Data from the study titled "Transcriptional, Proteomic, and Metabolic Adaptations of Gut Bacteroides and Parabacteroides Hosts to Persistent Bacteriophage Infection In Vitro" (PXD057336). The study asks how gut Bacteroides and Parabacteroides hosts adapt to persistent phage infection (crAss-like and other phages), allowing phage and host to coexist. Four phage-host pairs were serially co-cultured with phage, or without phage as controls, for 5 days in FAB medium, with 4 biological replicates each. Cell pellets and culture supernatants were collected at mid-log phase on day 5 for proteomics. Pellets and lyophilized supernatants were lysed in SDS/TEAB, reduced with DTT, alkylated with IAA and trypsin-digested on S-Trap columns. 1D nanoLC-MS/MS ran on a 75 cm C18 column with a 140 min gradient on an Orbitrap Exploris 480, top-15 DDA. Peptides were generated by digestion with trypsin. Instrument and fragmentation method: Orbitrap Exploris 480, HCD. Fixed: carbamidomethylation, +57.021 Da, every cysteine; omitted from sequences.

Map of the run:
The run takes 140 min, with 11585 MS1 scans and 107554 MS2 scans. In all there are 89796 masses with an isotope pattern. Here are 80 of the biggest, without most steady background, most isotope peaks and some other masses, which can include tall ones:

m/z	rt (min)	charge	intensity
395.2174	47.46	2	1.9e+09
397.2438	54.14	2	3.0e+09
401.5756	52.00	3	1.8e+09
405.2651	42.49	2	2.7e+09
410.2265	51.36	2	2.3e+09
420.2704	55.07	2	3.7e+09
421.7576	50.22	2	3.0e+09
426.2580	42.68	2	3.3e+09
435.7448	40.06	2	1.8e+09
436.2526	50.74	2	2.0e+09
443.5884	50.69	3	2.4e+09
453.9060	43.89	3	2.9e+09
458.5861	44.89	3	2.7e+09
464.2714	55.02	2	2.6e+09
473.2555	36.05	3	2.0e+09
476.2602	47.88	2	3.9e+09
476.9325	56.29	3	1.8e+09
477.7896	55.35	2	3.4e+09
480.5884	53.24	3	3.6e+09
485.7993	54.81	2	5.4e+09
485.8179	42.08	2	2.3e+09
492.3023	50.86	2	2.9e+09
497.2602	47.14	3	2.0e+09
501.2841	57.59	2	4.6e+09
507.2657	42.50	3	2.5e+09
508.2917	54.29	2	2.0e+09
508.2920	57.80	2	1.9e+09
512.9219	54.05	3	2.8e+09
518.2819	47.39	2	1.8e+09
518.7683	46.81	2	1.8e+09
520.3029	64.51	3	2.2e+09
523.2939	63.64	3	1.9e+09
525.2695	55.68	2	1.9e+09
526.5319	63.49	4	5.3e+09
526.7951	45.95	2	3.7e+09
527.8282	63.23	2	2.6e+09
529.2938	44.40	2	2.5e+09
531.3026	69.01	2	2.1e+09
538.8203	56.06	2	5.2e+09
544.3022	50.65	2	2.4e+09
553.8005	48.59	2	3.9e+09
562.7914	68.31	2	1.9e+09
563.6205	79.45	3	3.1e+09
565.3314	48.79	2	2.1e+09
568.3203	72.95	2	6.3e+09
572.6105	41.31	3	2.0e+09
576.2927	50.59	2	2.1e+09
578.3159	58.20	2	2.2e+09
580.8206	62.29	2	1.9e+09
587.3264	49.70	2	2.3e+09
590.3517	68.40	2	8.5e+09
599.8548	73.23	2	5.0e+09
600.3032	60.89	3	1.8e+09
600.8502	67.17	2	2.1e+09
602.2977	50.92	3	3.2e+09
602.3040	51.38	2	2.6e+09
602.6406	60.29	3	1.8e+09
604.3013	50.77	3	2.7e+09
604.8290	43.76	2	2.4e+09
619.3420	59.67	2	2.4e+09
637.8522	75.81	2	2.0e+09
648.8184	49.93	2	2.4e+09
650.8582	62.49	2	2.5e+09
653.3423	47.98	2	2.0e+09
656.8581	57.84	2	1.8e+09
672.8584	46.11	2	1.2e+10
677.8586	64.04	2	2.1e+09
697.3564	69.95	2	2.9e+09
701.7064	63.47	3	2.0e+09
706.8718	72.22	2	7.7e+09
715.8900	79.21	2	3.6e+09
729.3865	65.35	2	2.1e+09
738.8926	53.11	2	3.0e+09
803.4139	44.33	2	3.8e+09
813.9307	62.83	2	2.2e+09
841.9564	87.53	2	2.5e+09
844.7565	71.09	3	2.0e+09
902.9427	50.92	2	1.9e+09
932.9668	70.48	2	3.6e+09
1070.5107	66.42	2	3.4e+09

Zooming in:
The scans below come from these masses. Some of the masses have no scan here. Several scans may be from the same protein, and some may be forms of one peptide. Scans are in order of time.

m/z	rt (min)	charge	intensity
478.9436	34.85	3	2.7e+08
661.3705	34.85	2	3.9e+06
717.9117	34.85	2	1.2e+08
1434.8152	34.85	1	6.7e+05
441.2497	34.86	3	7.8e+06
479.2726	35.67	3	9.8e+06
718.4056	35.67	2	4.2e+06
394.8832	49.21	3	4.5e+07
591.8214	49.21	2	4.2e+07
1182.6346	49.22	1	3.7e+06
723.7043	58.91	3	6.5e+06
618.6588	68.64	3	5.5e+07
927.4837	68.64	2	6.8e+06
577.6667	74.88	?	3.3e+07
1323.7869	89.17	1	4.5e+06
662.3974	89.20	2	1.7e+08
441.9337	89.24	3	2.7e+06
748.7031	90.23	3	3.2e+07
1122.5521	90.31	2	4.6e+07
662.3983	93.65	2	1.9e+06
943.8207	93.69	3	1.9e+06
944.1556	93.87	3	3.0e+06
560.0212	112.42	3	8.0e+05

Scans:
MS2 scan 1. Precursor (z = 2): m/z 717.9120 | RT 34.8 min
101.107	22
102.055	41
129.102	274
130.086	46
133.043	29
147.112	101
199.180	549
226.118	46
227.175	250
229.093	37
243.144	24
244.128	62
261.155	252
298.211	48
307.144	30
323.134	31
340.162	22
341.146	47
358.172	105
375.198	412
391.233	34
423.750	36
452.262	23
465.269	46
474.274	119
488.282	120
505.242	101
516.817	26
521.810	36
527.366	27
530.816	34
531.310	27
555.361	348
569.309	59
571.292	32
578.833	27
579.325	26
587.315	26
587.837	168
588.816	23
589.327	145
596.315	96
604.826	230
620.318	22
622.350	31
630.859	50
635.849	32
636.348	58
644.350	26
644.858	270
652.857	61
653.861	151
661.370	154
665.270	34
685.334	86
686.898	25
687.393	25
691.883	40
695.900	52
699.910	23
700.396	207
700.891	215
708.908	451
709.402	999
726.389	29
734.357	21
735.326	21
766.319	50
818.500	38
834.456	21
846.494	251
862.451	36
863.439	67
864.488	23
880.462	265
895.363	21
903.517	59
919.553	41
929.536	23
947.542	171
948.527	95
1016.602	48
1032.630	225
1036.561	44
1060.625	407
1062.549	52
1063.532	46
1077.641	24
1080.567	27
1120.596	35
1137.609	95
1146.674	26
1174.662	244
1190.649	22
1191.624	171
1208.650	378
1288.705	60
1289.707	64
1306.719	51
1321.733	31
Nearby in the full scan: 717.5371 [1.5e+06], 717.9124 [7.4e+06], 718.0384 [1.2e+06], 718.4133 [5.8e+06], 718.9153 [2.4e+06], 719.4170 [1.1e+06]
Peak annotations: y1 +K (147.112), y2 +N (261.155), y3 +N (375.198), y4 +I (488.282), y5 +T (589.327), y6 +H (726.389), y8 +PG (880.462), y9 +R (1036.561), y10 +T (1137.609), y10^2+ (569.309), y11 +A (1208.650), y11^2+ (604.826), y12 +I (1321.733), y12^2+ (661.370), b2 +II (227.175), b3 +A (298.211), b5 +TR (555.361), b8 +PGH (846.494), b8^2+ (423.750), b9 +T (947.542), b9^2+ (474.274), b10 +I (1060.625), b10^2+ (530.816), b11 +N (1174.662), b11^2+ (587.837), b12 +N (1288.705), b12^2+ (644.858), y1-18 (129.102), y1-17 (130.086), y2-18 (243.144), y2-17 (244.128), y3-17 (358.172), y8-18 (862.451), y8-17 (863.439), y11-17 (1191.624), y11-17^2+ (596.315), y12-17^2+ (652.857), b9-18 (929.536), b9-18^2+ (465.269), b10-18^2+ (521.810), b11-18^2+ (578.833), b11-17^2+ (579.325), b12-18^2+ (635.849), b12-17^2+ (636.348), a2 (199.180), a5 (527.366), a8 (818.500), a10 (1032.630), a11 (1146.674), prec-18^2+ (708.908), prec-17^2+ (709.402), int(NN) (229.093), int(PGHTIN) (620.318), imm(K) (101.107), b12 iso1 (1289.707)
What it could be:
* IIATRPGHTINNK (99%)
Probably co-isolated: KYVPCDHCHGSGAEGDGGSETCPTCK/4 at m/z 717.29, with y2 (307.144), b3 (391.233), y4 (505.242), y5 (665.270), y6 (766.319), y7 (895.363)

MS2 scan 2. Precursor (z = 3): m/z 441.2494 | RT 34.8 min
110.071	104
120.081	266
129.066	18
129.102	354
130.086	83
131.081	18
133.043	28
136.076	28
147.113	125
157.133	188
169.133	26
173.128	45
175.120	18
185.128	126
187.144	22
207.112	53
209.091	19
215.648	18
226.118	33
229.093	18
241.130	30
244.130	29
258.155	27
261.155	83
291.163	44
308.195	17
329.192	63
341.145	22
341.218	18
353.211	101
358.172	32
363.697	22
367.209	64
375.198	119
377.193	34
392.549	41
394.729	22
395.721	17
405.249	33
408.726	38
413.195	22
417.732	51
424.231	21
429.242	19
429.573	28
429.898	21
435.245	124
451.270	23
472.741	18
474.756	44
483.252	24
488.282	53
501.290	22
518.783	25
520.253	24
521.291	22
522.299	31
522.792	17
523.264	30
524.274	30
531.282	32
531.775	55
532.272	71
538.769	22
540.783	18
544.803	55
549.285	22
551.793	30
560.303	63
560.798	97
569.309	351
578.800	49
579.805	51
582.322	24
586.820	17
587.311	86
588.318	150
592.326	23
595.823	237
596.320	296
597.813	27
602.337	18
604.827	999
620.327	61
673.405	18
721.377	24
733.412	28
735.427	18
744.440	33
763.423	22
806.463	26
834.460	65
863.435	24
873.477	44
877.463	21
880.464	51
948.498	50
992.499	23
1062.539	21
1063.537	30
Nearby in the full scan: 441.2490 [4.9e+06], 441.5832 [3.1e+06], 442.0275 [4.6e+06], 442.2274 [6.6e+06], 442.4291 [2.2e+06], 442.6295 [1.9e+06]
Relative to scan 1, the neutral mass is about 113.08 Da lighter. The two peak together, so the shorter may have broken off the longer in the ion source. Shared peaks include that scan's y1, y2, y3, y4, y8, y10^2+ and y11^2+. Shifted by that mass, divided by the ion's charge: scan 1's b3 to 185.128 (b2 here), b8 to 733.412 (b7 here), b8^2+ to 367.209 (b7^2+ here), b9 to 834.460 (b8 here), b9^2+ to 417.732 (b8^2+ here).
Peak annotations: y1 +K (147.113), y2 +N (261.155), y2^2+ (131.081), y3 +N (375.198), y4 +I (488.282), y6^2+ +HT (363.697), y8 +PG (880.464), y9^2+ +R (518.783), y10^2+ +T (569.309), y11^2+ +A (604.827), b2 +IA (185.128), b7 (733.412), b7^2+ (367.209), b8 +T (834.460), b8^2+ (417.732), b11^2+ +INN (588.318), y1-18 (129.102), y1-17 (130.086), y2-17 (244.130), y3-17 (358.172), y8-17 (863.435), y10-18^2+ (560.303), y10-17^2+ (560.798), y11-18^2+ (595.823), y11-17^2+ (596.320), b5-17 (522.299), b8-18^2+ (408.726), b11-17^2+ (579.805), a2 (157.133), a8 (806.463), prec-18^3+ (435.245), int(NN) (229.093), int(TR) (258.155), int(ATR) (329.192), imm(H) (110.071)
What it could be:
* IATRPGHTINNK (99%)

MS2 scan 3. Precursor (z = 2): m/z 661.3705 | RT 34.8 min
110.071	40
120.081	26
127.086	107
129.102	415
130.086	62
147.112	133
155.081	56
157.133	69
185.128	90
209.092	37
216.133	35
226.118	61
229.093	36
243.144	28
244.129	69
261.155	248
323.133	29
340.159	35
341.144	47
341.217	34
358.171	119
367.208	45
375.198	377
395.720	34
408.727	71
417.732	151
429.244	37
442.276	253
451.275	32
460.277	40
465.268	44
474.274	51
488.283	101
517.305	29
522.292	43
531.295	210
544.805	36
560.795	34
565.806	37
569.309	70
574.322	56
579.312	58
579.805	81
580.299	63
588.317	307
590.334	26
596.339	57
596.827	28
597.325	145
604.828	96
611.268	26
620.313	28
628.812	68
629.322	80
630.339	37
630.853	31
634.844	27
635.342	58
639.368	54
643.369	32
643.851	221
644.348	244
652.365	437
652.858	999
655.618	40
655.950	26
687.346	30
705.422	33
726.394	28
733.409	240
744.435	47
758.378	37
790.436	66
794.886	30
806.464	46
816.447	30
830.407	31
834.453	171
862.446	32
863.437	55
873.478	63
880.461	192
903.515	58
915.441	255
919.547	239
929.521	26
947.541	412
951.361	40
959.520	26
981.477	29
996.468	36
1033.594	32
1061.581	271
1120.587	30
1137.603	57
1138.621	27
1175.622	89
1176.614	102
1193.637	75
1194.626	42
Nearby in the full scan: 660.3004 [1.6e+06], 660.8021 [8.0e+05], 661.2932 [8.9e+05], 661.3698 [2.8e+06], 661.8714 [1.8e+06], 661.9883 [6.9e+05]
Same neutral mass as scan 2, at another charge and at about the same time. Recurring here: scan 2's b11^2+, y1, y2, y3, y4, y8, y10^2+ and y11^2+.
Peak annotations: y1 +K (147.112), y2 +N (261.155), y3 +N (375.198), y4 +I (488.283), y6 +HT (726.394), y8 +PG (880.461), y10 +TR (1137.603), y10^2+ (569.309), y11^2+ +A (604.828), b2 +IA (185.128), b4 +TR (442.276), b7 +PGH (733.409), b7^2+ (367.208), b8 +T (834.453), b8^2+ (417.732), b9 +I (947.541), b9^2+ (474.274), b10 +N (1061.581), b10^2+ (531.295), b11 +N (1175.622), b11^2+ (588.317), y1-18 (129.102), y1-17 (130.086), y2-18 (243.144), y2-17 (244.129), y3-17 (358.171), y8-18 (862.446), y8-17 (863.437), y10-17 (1120.587), y10-17^2+ (560.795), b8-18 (816.447), b8-18^2+ (408.727), b9-18 (929.521), b9-18^2+ (465.268), b10-18^2+ (522.292), b11-18^2+ (579.312), b11-17^2+ (579.805), a2 (157.133), a8 (806.464), a9 (919.547), a10 (1033.594), prec-18^2+ (652.365), prec-17^2+ (652.858), int(PG-28) (127.086), int(PG) (155.081), int(NN) (229.093), int(PGHTIN) (620.313), imm(H) (110.071)
What it could be:
* IATRPGHTINNK (99%)

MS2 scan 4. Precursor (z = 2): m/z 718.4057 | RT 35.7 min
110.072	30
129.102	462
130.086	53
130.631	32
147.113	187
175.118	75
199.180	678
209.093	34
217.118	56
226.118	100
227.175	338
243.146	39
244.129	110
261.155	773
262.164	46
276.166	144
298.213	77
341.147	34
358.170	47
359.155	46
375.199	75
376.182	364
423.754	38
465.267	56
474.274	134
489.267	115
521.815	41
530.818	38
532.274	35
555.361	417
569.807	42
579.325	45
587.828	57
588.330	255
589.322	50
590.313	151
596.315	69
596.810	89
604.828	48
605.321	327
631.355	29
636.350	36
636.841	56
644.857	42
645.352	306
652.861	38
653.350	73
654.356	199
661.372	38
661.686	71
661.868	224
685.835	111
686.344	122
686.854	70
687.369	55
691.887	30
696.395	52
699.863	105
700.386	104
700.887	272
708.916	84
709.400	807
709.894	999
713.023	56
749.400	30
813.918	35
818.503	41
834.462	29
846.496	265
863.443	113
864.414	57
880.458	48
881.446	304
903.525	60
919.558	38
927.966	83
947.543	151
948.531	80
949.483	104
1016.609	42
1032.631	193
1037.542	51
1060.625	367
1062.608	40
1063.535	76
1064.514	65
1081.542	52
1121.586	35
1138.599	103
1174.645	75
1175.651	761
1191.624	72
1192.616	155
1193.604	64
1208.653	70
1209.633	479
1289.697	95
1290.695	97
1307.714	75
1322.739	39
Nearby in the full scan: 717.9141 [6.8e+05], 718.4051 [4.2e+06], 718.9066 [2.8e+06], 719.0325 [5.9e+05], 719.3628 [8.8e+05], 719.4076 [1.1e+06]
Relative to scan 1, this peptide measures about 0.99 Da heavier. Recurring here: scan 1's b8, b8^2+, b9, b9^2+, b10, b10^2+, y1 and y2. Moved by the same mass, divided by the ion's charge: scan 1's b11 to 1175.651, b11^2+ to 588.330, b12 to 1289.697, b12^2+ to 645.352, y3 to 376.182.
Peak annotations: y1 +K (147.113), y2 +N (261.155), y3 +N(+0.98) (376.182), y4 +I (489.267), y5 +T (590.313), y8 +PGH (881.446), y9 +R (1037.542), y10 +T (1138.599), y10^2+ (569.807), y11 +A (1209.633), y11^2+ (605.321), y12^2+ +I (661.868), b2 +II (227.175), b3 +A (298.213), b5 +TR (555.361), b8 +PGH (846.496), b8^2+ (423.754), b9 +T (947.543), b9^2+ (474.274), b10 +I (1060.625), b10^2+ (530.818), b11 +N(+0.98) (1175.651), b11^2+ (588.330), b12 +N (1289.697), b12^2+ (645.352), y1-18 (129.102), y1-17 (130.086), y2-18 (243.146), y2-17 (244.129), y3-18 (358.170), y3-17 (359.155), y8-18 (863.443), y8-17 (864.414), y11-18 (1191.624), y11-17 (1192.616), y11-18^2+ (596.315), y11-17^2+ (596.810), y12-18^2+ (652.861), y12-17^2+ (653.350), b9-18^2+ (465.267), b10-18^2+ (521.815), b11-18^2+ (579.325), b12-18^2+ (636.350), b12-17^2+ (636.841), a2 (199.180), a8 (818.503), a10 (1032.631), prec-18^2+ (709.400), prec-17^2+ (709.894), imm(H) (110.072), b12 iso1 (1290.695)
What it could be:
* IIATRPGHTIN(+0.98)NK (99%)

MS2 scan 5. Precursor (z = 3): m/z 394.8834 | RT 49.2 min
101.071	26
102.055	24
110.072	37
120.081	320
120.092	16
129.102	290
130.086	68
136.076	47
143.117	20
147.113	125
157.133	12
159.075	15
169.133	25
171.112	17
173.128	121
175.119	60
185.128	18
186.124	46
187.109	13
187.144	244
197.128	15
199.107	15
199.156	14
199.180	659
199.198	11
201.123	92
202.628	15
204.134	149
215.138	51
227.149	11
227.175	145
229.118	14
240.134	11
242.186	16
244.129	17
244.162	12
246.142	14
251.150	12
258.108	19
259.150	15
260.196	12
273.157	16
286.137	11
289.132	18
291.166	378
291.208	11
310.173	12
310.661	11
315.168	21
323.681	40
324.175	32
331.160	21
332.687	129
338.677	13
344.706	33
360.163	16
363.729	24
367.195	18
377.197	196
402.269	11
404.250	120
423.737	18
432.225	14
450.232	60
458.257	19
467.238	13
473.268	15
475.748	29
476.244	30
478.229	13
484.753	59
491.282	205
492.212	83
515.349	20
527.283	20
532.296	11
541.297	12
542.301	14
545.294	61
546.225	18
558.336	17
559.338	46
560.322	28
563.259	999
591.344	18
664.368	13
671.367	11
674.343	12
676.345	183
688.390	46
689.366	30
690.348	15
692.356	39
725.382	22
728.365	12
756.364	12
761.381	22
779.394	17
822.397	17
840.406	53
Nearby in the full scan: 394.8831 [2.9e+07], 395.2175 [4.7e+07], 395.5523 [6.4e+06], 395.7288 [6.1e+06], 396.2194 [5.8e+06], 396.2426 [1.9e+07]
Peak annotations: y1 +K (147.113), y2 +G (204.134), y3 +S (291.166), y4 +L (404.250), y4^2+ (202.628), y5 +S (491.282), y5^2+ (246.142), y7 +SF (725.382), y8 +D (840.406), y9^2+ +K (484.753), y10^2+ +L (541.297), b2 +TL (215.138), b4 +KD (458.257), b5 +S (545.294), b6 +F (692.356), b7 +S (779.394), y1-18 (129.102), y1-17 (130.086), y2-18 (186.124), y2-17 (187.109), y3-18 (273.157), y5-18 (473.268), y8-18 (822.397), y9-18^2+ (475.748), y9-17^2+ (476.244), y10-18^2+ (532.296), b2-18 (197.128), b5-18 (527.283), b6-18 (674.343), b7-18 (761.381), a2 (187.144), a6 (664.368), int(KDS) (331.160), int(KDSF) (478.229), imm(F) (120.081)
What it could be:
* TLKDSFSLSGK (99%)

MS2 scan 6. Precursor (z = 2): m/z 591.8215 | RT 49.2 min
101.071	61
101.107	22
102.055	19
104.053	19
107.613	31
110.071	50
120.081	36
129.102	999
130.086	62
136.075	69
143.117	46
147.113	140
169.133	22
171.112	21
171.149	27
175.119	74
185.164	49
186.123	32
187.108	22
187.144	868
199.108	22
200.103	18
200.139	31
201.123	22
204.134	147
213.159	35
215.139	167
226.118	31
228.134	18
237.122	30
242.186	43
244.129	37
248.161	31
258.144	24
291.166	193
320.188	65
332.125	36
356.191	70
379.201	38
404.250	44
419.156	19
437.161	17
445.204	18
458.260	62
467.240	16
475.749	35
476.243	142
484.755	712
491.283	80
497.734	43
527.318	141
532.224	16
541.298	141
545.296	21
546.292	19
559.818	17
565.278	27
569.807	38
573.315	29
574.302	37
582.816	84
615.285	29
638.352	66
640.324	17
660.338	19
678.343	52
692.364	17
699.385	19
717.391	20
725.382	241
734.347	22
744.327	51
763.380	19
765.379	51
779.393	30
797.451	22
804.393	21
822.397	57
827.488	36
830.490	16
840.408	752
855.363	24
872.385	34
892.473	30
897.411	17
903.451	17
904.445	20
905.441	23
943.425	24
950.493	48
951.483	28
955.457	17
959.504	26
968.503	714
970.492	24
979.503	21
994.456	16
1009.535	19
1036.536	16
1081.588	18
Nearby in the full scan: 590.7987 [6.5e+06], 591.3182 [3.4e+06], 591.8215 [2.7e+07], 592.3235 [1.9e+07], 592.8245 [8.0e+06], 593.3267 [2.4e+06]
Same neutral mass as scan 5, in a different charge state and at about the same time. Shared peaks include that scan's y2, y3, y4, y5, y7, y8, y9^2+ and y10^2+.
Peak annotations: y1 +K (147.113), y2 +G (204.134), y3 +S (291.166), y4 +L (404.250), y5 +S (491.283), y6 +F (638.352), y7 +S (725.382), y8 +D (840.408), y9 +K (968.503), y9^2+ (484.755), y10 +L (1081.588), y10^2+ (541.298), b2 +TL (215.139), b4 +KD (458.260), b5 +S (545.296), b6 +F (692.364), b7 +S (779.393), b8 +L (892.473), b9 +S (979.503), b10 +G (1036.536), y1-18 (129.102), y1-17 (130.086), y2-18 (186.123), y2-17 (187.108), y8-18 (822.397), y9-18 (950.493), y9-17 (951.483), y9-18^2+ (475.749), y9-17^2+ (476.243), a2 (187.144), prec-18^2+ (582.816), int(SL) (201.123), int(LK) (242.186), int(KD) (244.129), int(LSG) (258.144), imm(K) (101.107), imm(F) (120.081)
What it could be:
* TLKDSFSLSGK (99%)

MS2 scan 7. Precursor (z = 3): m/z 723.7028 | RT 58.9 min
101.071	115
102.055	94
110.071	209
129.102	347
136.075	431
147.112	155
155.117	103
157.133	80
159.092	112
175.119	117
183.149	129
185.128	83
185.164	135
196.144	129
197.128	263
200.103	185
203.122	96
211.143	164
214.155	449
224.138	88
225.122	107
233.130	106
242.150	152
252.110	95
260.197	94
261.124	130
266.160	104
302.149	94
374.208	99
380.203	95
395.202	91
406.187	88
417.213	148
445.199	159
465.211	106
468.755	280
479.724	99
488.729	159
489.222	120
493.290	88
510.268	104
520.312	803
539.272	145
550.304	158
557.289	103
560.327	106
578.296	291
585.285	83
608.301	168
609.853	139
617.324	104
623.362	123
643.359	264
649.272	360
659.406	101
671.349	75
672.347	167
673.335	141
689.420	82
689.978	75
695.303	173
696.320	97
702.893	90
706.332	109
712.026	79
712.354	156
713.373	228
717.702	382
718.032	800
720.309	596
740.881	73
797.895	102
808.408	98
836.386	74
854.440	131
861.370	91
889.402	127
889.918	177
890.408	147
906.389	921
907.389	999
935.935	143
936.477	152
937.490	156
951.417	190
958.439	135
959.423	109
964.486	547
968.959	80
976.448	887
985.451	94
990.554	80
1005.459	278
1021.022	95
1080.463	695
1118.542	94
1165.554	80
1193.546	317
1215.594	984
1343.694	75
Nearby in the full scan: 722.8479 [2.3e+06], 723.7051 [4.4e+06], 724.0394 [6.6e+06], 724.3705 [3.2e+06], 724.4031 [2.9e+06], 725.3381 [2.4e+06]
Peak annotations: y1 +R (175.119), y3 +CA (406.187), y5 +NE (649.272), y6 +A (720.309), y7 +W (906.389), y8 +V (1005.459), y9 +L (1118.542), y10 +P (1215.594), y10^2+ (608.301), y11 +K (1343.694), y11^2+ (672.347), y12^2+ +H (740.881), y13^2+ +N (797.895), y14^2+ +I (854.440), y16^2+ +GY (964.486), y17^2+ +L (1021.022), b2 +QL (242.150), b2-18 (224.138), b2-17 (225.122), b6-18 (671.349), b7-18 (808.408), b8-17 (937.490), b8-18^2+ (468.755), b11-18^2+ (623.362), a1 (101.071), a2 (214.155), prec-18^3+ (717.702), prec-17^3+ (718.032), int(PL-28) (183.149), int(PL) (211.143), int(NH) (252.110), int(HK) (266.160), int(NHK) (380.203), int(INHK) (493.290), imm(E) (102.055), imm(H) (110.071), imm(Y) (136.075), imm(W) (159.092), y7 iso1 (907.389)
What it could be:
* QLGYINHKPLVWANECAR (99%)

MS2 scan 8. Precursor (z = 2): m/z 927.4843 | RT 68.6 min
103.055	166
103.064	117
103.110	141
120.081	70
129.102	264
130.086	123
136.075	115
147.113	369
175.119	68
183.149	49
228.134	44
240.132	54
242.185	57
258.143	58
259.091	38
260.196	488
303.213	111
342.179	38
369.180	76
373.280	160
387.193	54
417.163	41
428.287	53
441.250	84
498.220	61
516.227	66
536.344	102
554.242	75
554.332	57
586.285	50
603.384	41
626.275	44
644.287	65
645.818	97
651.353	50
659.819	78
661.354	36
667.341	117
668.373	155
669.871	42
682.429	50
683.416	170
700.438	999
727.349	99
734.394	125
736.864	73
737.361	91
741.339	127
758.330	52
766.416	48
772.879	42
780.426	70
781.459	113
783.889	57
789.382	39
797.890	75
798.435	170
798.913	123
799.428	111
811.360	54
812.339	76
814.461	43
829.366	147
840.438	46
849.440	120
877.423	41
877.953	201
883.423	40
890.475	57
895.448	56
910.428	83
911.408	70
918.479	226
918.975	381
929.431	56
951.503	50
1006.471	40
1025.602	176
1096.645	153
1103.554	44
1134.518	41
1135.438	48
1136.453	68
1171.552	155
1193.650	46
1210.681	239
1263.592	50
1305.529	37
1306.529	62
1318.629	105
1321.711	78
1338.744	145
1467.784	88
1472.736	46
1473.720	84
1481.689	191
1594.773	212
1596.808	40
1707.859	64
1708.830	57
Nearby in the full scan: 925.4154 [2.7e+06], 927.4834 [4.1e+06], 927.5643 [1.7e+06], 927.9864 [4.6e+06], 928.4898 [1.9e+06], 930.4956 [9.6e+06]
Peak annotations: y1 +K (147.113), y2 +I (260.196), y3 +I (373.280), y4 +Y (536.344), y5 +F (683.416), y6 +D (798.435), y8 +VK (1025.602), y9 +A (1096.645), y10 +N (1210.681), y11 +Q (1338.744), y11^2+ (669.871), y12 +E (1467.784), y12^2+ (734.394), y13 +E (1596.808), y13^2+ (798.913), y14^2+ +T (849.440), y15^2+ +G (877.953), b3 +VGT (258.143), b4 +E (387.193), b5 +E (516.227), b6 +Q (644.287), b7 +N (758.330), b8 +A (829.366), b11 +VKD (1171.552), b11^2+ (586.285), b12 +F (1318.629), b12^2+ (659.819), b13 +Y (1481.689), b13^2+ (741.339), b14 +I (1594.773), b14^2+ (797.890), b15 +I (1707.859), y1-17 (130.086), y2-18 (242.185), y6-18 (780.426), y10-17 (1193.650), y11-17 (1321.711), y11-17^2+ (661.354), y14-18^2+ (840.438), b3-18 (240.132), b4-18 (369.180), b5-18 (498.220), b6-18 (626.275), b8-18 (811.360), b8-17 (812.339), b9-18 (910.428), b9-17 (911.408), b14-17^2+ (789.382), a2 (129.102), prec-18^2+ (918.479), prec-17^2+ (918.975), int(EE) (259.091), int(GTEE) (417.163), imm(F) (120.081), imm(Y) (136.075)
What it could be:
* VGTEEQNAVKDFYIIK (99%)

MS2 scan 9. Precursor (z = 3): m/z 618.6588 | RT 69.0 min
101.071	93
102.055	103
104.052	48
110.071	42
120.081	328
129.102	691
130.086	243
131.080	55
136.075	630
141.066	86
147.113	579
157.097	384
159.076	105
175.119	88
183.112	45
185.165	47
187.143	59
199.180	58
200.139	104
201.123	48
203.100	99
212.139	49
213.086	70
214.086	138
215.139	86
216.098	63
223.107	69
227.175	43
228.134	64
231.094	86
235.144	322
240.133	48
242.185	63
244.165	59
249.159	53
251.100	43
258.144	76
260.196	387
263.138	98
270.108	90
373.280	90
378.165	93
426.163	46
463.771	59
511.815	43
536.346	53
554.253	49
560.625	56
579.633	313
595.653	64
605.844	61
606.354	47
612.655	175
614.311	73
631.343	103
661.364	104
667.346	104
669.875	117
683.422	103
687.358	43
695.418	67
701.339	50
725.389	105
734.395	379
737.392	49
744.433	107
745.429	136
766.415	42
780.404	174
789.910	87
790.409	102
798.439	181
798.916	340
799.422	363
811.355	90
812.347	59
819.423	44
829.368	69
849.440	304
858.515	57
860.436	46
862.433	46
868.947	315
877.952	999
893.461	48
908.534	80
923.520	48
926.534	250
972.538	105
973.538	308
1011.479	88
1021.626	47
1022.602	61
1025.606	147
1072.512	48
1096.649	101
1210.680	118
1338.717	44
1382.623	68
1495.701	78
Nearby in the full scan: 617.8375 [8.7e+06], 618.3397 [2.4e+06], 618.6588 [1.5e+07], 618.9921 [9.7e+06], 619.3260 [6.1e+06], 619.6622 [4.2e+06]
Same neutral mass as scan 8, at another charge and at about the same time. Recurring here: that scan's y8, y9, y10, y11^2+, y12^2+, y13^2+, y14^2+ and y15^2+.
Peak annotations: y1 +K (147.113), y2 +I (260.196), y3 +I (373.280), y3^2+ (187.143), y4 +Y (536.346), y6 +DF (798.439), y7 +K (926.534), y7^2+ (463.771), y8 +V (1025.606), y9 +A (1096.649), y10 +N (1210.680), y10^2+ (605.844), y11^2+ +Q (669.875), y12^2+ +E (734.395), y13^2+ +E (798.916), y14^2+ +T (849.440), y15^2+ +G (877.952), b2 +VG (157.097), b3 +T (258.144), b8 (829.368), y1-17 (130.086), y2-18 (242.185), y11-17^2+ (661.364), y12-18^2+ (725.389), y13-18^2+ (789.910), y13-17^2+ (790.409), y15-18^2+ (868.947), b3-18 (240.133), b8-18 (811.355), b8-17 (812.347), a2 (129.102), prec-18^3+ (612.655), int(GT-28) (131.080), int(GT-18) (141.066), int(GT) (159.076), int(II-28) (199.180), int(II) (227.175), int(DFY) (426.163), imm(Q) (101.071), imm(E) (102.055), imm(F) (120.081), imm(Y) (136.075), y13^2+ iso1 (799.422)
What it could be:
* VGTEEQNAVKDFYIIK (99%)

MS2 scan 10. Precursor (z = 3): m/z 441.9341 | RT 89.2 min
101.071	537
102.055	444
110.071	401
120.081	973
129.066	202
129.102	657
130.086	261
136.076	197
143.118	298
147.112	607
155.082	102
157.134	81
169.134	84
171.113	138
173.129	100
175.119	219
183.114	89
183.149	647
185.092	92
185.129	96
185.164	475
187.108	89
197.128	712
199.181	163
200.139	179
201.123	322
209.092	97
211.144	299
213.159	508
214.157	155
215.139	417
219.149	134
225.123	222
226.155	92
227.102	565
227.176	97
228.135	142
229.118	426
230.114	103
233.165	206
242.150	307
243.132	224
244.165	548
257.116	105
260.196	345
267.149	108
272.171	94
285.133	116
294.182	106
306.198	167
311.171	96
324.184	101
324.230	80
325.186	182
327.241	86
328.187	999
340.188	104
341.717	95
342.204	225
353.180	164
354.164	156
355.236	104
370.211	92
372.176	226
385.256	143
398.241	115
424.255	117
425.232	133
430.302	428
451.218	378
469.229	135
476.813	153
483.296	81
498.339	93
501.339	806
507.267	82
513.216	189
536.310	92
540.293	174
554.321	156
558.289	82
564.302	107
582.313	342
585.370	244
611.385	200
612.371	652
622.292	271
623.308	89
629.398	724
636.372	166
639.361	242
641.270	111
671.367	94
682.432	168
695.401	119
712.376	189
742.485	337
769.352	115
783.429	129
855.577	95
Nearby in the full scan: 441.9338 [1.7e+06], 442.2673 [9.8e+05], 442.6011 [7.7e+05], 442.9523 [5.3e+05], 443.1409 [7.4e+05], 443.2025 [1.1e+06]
Peak annotations: y1 +K (147.112), y2 +I (260.196), y4 +GL (430.302), y5 +A (501.339), y6 +Q (629.398), y7 +L (742.485), y9^2+ +PL (476.813), b2 +EI (243.132), b3 +E (372.176), b4 +P (469.229), b5 +L (582.313), b6 +L (695.401), y1-18 (129.102), y1-17 (130.086), y6-17 (612.371), b2-18 (225.123), b3-18 (354.164), b4-18 (451.218), b5-18 (564.302), a1 (102.055), a2 (215.139), a5 (554.321), int(AGL) (242.150), int(PLL) (324.230), int(IEP) (340.188), int(LLQ) (355.236), int(LQAG) (370.211), imm(Q) (101.071)
What it could be:
* EIEPLLQAGLIK (99%)

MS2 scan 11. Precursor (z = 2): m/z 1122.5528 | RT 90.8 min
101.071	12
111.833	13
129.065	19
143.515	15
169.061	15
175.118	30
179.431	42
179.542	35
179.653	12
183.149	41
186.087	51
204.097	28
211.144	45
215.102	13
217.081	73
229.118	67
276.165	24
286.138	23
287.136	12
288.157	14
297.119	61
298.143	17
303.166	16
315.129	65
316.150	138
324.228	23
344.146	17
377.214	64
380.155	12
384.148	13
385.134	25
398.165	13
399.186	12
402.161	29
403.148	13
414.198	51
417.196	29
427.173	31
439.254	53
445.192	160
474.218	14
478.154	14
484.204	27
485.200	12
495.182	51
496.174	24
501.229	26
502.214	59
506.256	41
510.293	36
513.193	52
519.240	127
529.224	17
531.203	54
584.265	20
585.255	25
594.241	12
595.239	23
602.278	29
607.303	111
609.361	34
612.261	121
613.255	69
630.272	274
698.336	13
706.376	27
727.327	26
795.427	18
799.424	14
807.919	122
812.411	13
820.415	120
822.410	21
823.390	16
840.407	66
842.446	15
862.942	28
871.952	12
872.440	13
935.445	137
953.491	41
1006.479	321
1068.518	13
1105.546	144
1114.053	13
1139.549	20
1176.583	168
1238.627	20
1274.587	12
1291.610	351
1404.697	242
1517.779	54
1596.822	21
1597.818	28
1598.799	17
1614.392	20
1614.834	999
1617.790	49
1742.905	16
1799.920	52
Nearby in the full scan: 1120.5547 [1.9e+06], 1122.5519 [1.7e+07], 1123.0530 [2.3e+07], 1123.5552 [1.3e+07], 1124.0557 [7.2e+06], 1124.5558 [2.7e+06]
Peak annotations: y1 +R (175.118), y2 +T (276.165), y3 +T (377.214), y4 +E (506.256), y5 +T (607.303), y6 +V (706.376), y7 +N (820.415), y8 +D (935.445), y9 +A (1006.479), y10 +V (1105.546), y11 +A (1176.583), y12 +D (1291.610), y13 +I (1404.697), y14 +I (1517.779), y15 +P (1614.834), y15^2+ (807.919), y16 +Q (1742.905), y16^2+ (871.952), y17 +G (1799.920), b2 +TD (217.081), b3 +V (316.150), b4 +E (445.192), b5 +G (502.214), b6 +Q (630.272), b7 +P (727.327), b8 +I (840.407), b9 +I (953.491), b10 +D (1068.518), b11 +A (1139.549), b12 +V (1238.627), y12-17 (1274.587), y15-18 (1596.822), y15-17 (1597.818), y16-18^2+ (862.942), b3-18 (298.143), b5-18 (484.204), b6-18 (612.261), b8-17 (823.390), a3 (288.157), a4 (417.196), a5 (474.218), a6 (602.278), a8 (812.411), int(PI-28) (183.149), int(GQ) (186.087), int(PI) (211.144), int(DV) (215.102), int(VE) (229.118), int(VEG) (286.138), int(EGQ-18) (297.119), int(EGQ) (315.129), int(PII) (324.228), int(DVE) (344.146), int(VEGQ) (414.198), int(PIID) (439.254), int(PIIDA) (510.293), int(PIIDAV) (609.361), imm(Q) (101.071)
What it could be:
* TDVEGQPIIDAVADNVTETTR (99%)

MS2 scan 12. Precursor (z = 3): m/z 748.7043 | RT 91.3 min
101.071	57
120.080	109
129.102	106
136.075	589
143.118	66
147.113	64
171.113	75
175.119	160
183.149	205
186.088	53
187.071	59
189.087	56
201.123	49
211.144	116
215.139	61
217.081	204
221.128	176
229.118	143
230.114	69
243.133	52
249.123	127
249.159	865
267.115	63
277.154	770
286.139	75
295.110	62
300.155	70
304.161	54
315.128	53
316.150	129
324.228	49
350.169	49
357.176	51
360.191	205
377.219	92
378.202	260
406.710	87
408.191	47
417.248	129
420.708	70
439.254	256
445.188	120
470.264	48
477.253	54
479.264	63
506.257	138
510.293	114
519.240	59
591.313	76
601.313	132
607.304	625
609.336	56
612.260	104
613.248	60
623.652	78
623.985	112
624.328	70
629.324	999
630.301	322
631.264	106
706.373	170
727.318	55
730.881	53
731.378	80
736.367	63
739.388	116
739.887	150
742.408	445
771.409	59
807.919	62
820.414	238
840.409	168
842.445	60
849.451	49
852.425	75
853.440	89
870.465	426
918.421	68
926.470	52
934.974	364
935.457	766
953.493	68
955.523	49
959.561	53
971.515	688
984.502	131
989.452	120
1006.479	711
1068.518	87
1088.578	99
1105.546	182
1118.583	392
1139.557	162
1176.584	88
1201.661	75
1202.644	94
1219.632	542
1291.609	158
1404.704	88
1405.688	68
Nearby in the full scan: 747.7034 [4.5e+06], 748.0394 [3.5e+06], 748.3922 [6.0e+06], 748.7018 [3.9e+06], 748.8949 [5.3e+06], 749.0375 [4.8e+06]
Same neutral mass as scan 11, in a different charge state. Recurring here: that scan's y6, y7, y9, y10, y11, y12, y13 and y15^2+.
Peak annotations: y1 +R (175.119), y4 +ETT (506.257), y5 +T (607.304), y6 +V (706.373), y7 +N (820.414), y9 +AD (1006.479), y10 +V (1105.546), y11 +A (1176.584), y12 +D (1291.609), y13 +I (1404.704), y15^2+ +PI (807.919), b2 +TD (217.081), b3 +V (316.150), b4 +E (445.188), b7 +GQP (727.318), b8 +I (840.409), b9 +I (953.493), b10 +D (1068.518), b11 +A (1139.557), y3-17 (360.191), y8-17 (918.421), y9-17 (989.452), b6-18 (612.260), b6-17 (613.248), a2 (189.087), int(VEG) (286.139), int(IDA) (300.155), int(EGQ) (315.128), int(PII) (324.228), int(DAVA) (357.176), int(PIID) (439.254), int(PIIDA) (510.293), imm(Q) (101.071)
What it could be:
* TDVEGQPIIDAVADNVTETTR (99%)

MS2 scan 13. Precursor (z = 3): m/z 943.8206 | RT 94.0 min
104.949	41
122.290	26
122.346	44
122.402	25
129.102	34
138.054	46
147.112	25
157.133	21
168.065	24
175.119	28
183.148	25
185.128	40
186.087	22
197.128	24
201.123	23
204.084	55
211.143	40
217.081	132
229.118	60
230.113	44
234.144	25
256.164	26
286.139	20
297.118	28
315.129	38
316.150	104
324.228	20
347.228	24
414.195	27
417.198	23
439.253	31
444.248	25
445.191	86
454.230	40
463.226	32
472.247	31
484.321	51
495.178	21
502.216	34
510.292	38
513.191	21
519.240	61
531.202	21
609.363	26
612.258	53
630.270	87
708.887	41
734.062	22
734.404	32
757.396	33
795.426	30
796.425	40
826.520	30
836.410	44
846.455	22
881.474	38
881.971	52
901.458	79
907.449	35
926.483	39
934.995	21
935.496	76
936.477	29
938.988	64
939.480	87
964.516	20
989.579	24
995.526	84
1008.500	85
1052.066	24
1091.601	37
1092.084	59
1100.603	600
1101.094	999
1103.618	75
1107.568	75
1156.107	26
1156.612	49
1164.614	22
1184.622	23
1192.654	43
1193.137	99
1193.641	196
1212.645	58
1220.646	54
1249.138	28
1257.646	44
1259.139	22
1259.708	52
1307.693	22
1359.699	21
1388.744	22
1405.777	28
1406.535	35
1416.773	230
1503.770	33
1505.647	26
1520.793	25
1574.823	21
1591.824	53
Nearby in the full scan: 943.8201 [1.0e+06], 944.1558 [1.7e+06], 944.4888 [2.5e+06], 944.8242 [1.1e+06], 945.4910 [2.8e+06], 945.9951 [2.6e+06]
Relative to scan 12, this peptide measures about 585.35 Da heavier. Shared peaks include scan 12's b2, b3 and b4. Moved by the same mass, divided by the ion's charge: scan 12's y4 to 1091.601 (y10 here), y5 to 1192.654 (y11 here), y7 to 1405.777 (y13 here), y9 to 1591.824 (y15 here), y15^2+ to 1100.603 (y21^2+ here).
Peak annotations: y1 +K (147.112), y2 +S (234.144), y3 +L (347.228), y10 (1091.601), y11 +T (1192.654), y13 +NV (1405.777), y14 +D (1520.793), y15 +A (1591.824), y15^2+ (796.425), y17^2+ +AV (881.474), y18^2+ +D (938.988), y19^2+ +I (995.526), y20^2+ +I (1052.066), y21^2+ +P (1100.603), y22^2+ +Q (1164.614), y23^2+ +G (1193.137), y24^2+ +E (1257.646), b2 +TD (217.081), b3 +V (316.150), b4 +E (445.191), b5 +G (502.216), b6 +Q (630.270), y1-18 (129.102), y13-17 (1388.744), y14-17 (1503.770), y15-17 (1574.823), y21-17^2+ (1092.084), y22-17^2+ (1156.107), y23-17^2+ (1184.622), y24-17^2+ (1249.138), b6-18 (612.258), b9-18 (935.496), b9-17 (936.477), a4 (417.198), int(VEG) (286.139), int(EGQ-18) (297.118), int(EGQ) (315.129), int(PII) (324.228), int(VEGQ) (414.195), int(PIID) (439.253), int(PIIDA) (510.292), int(PIIDAV) (609.363), y17^2+ iso1 (881.971), y22-17^2+ iso1 (1156.612), y23^2+ iso1 (1193.641)
What it could be:
* TDVEGQPIIDAVADNVTETTRGTVLSK (99%)

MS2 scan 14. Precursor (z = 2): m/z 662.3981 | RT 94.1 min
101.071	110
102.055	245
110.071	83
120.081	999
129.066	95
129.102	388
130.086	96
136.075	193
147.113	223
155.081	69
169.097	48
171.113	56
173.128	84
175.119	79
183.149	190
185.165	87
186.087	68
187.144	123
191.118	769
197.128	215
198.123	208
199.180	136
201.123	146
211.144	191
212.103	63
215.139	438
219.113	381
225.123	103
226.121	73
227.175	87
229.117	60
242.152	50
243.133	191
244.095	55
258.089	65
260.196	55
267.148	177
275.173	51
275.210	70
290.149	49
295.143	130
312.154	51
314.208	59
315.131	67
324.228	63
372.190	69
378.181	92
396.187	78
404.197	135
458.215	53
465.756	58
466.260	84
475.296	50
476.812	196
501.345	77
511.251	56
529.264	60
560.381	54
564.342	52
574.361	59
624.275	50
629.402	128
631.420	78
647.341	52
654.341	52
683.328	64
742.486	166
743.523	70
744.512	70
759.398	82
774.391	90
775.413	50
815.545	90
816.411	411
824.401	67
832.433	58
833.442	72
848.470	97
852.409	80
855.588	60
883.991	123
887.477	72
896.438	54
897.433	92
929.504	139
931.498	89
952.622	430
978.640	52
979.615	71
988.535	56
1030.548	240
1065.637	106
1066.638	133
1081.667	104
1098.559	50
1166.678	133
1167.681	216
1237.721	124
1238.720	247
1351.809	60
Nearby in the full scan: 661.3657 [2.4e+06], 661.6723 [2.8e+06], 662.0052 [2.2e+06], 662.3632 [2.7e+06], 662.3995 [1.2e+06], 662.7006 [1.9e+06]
Same neutral mass as scan 10, at another charge, but 5 min later. Recurring here: that scan's b2, y1, y2, y5, y6, y7 and y9^2+.
Peak annotations: y1 +K (147.113), y2 +I (260.196), y5 +AGL (501.345), y6 +Q (629.402), y7 +L (742.486), y9 +PL (952.622), y9^2+ (476.812), y10 +E (1081.667), b2 +EI (243.133), y1-18 (129.102), y1-17 (130.086), b2-18 (225.123), a1 (102.055), a2 (215.139), imm(Q) (101.071)
What it could be:
* EIEPLLQAGLIK (99%)
Probably co-isolated: AFAGADTLATSYALATAIKK/3 at m/z 662.03, with b2 (219.113), y2 (275.210), b3 (290.149), y5 (560.381), y6 (631.420), y10 (1065.637), y11 (1166.678), y12 (1237.721)

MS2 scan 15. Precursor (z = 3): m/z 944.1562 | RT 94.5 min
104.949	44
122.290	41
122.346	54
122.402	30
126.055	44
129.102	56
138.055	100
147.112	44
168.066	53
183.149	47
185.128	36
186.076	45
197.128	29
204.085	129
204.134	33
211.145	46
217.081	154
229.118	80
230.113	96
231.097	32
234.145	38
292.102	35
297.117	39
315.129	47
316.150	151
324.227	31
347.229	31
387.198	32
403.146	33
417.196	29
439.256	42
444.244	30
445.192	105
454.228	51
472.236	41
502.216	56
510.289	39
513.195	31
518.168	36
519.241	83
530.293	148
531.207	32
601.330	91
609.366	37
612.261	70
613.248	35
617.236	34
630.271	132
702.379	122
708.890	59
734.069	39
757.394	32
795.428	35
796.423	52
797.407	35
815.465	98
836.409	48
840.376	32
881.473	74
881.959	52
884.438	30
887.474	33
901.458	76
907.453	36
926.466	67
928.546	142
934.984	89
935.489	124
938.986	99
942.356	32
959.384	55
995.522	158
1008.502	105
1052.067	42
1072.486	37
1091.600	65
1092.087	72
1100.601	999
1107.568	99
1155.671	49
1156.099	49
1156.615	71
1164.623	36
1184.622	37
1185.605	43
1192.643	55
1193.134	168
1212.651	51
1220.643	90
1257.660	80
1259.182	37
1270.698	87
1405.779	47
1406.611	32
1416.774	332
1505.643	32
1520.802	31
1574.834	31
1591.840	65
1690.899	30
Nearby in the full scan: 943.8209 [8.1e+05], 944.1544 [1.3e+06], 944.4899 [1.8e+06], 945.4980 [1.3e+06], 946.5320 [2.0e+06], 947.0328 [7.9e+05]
Peak annotations: y1 +K (147.112), y2 +S (234.145), y3 +L (347.229), y10 (1091.600), y11 +T (1192.643), y13 +NV (1405.779), y14 +D (1520.802), y15 +A (1591.840), y15^2+ (796.423), y16 +V (1690.899), y17^2+ +A (881.473), y18^2+ +D (938.986), y19^2+ +I (995.522), y20^2+ +I (1052.067), y21^2+ +P (1100.601), y22^2+ +Q (1164.623), y23^2+ +G (1193.134), y24^2+ +E (1257.660), b2 +TD (217.081), b3 +V (316.150), b4 +E (445.192), b5 +G (502.216), b6 +Q (630.271), y1-18 (129.102), y21-17^2+ (1092.087), y22-17^2+ (1156.099), y23-17^2+ (1184.622), b6-18 (612.261), b6-17 (613.248), b9-18 (935.489), a4 (417.196), int(PI-28) (183.149), int(PI) (211.145), int(VE) (229.118), int(TE) (231.097), int(EGQ-18) (297.117), int(EGQ) (315.129), int(PII) (324.227), int(PIID) (439.256), int(PIIDA) (510.289)
What it could be:
* TDVEGQPIIDAVADNVTETTRGTVLSK selected as M+1 (99%)

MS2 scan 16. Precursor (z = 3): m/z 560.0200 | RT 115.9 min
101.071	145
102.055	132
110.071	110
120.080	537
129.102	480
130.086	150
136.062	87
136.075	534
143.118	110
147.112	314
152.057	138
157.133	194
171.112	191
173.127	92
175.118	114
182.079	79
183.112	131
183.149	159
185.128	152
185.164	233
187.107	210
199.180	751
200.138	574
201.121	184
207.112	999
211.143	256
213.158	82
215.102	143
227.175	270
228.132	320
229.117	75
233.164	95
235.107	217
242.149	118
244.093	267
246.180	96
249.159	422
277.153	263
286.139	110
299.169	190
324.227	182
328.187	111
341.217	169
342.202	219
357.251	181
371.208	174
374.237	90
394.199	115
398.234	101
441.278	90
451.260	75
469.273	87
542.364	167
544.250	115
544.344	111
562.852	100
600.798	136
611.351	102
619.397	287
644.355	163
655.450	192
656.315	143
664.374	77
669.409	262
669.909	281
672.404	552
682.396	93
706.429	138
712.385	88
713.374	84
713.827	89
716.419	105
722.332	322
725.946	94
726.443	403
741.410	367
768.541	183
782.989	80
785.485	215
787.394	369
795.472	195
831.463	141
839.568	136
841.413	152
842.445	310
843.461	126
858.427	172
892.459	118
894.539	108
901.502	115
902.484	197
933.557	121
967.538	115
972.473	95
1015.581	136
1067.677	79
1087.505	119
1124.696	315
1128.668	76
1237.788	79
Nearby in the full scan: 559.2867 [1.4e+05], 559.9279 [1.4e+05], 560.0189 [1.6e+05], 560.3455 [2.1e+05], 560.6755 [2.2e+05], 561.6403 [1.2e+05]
Peak annotations: y1 +K (147.112), y3 +PI (357.251), y5 +GK (542.364), y6 +I (655.450), y7 +L (768.541), y8 +A (839.568), y10 +DL (1067.677), y11 +G (1124.696), y11^2+ (562.852), y12 +I (1237.788), y12^2+ (619.397), y14^2+ +DV (726.443), y15^2+ +L (782.989), b2 +LL (227.175), b3 +D (342.202), b4 +V (441.278), y1-18 (129.102), y1-17 (130.086), a2 (199.180), int(IGD) (286.139), int(LDV) (328.187)
What it could be:
* LLDVIGDLALIGKPIK (99%)

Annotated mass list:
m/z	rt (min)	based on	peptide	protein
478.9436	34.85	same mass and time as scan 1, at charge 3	IIATRPGHTINNK	lpxC
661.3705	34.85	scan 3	IATRPGHTINNK	lpxC
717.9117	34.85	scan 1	IIATRPGHTINNK	lpxC
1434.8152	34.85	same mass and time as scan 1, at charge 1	IIATRPGHTINNK	lpxC
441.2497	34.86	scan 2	IATRPGHTINNK	lpxC
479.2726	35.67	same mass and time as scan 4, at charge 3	IIATRPGHTIN(+0.98)NK	lpxC
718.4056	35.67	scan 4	IIATRPGHTIN(+0.98)NK	lpxC
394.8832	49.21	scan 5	TLKDSFSLSGK	lpxC
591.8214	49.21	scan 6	TLKDSFSLSGK	lpxC
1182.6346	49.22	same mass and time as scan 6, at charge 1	TLKDSFSLSGK	lpxC
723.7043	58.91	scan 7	QLGYINHKPLVWANECAR	lpxC
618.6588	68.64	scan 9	VGTEEQNAVKDFYIIK	lpxC
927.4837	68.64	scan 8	VGTEEQNAVKDFYIIK	lpxC
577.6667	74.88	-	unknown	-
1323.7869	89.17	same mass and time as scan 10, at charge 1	EIEPLLQAGLIK	lpxC
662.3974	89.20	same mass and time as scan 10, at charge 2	EIEPLLQAGLIK	lpxC
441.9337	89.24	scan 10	EIEPLLQAGLIK	lpxC
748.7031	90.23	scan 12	TDVEGQPIIDAVADNVTETTR	lpxC
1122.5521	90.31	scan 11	TDVEGQPIIDAVADNVTETTR	lpxC
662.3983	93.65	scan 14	EIEPLLQAGLIK	lpxC
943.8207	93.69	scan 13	TDVEGQPIIDAVADNVTETTRGTVLSK	lpxC
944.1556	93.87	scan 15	TDVEGQPIIDAVADNVTETTRGTVLSK selected as M+1	lpxC
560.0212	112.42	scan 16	LLDVIGDLALIGKPIK	lpxC

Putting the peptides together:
- Scans 1, 2, 3, 4, 5, 6, 7, 8, 9, 10, 11, 12, 13, 14, 15 and 16: 9 peptides of Multifunctional fusion protein (lpxC, A0A412PAC7, Bacteroides intestinalis). These scans cover residues 6-16, 42-68, 117-132, 195-206, 242-259, 262-277 and 280-292 of its 461 residues.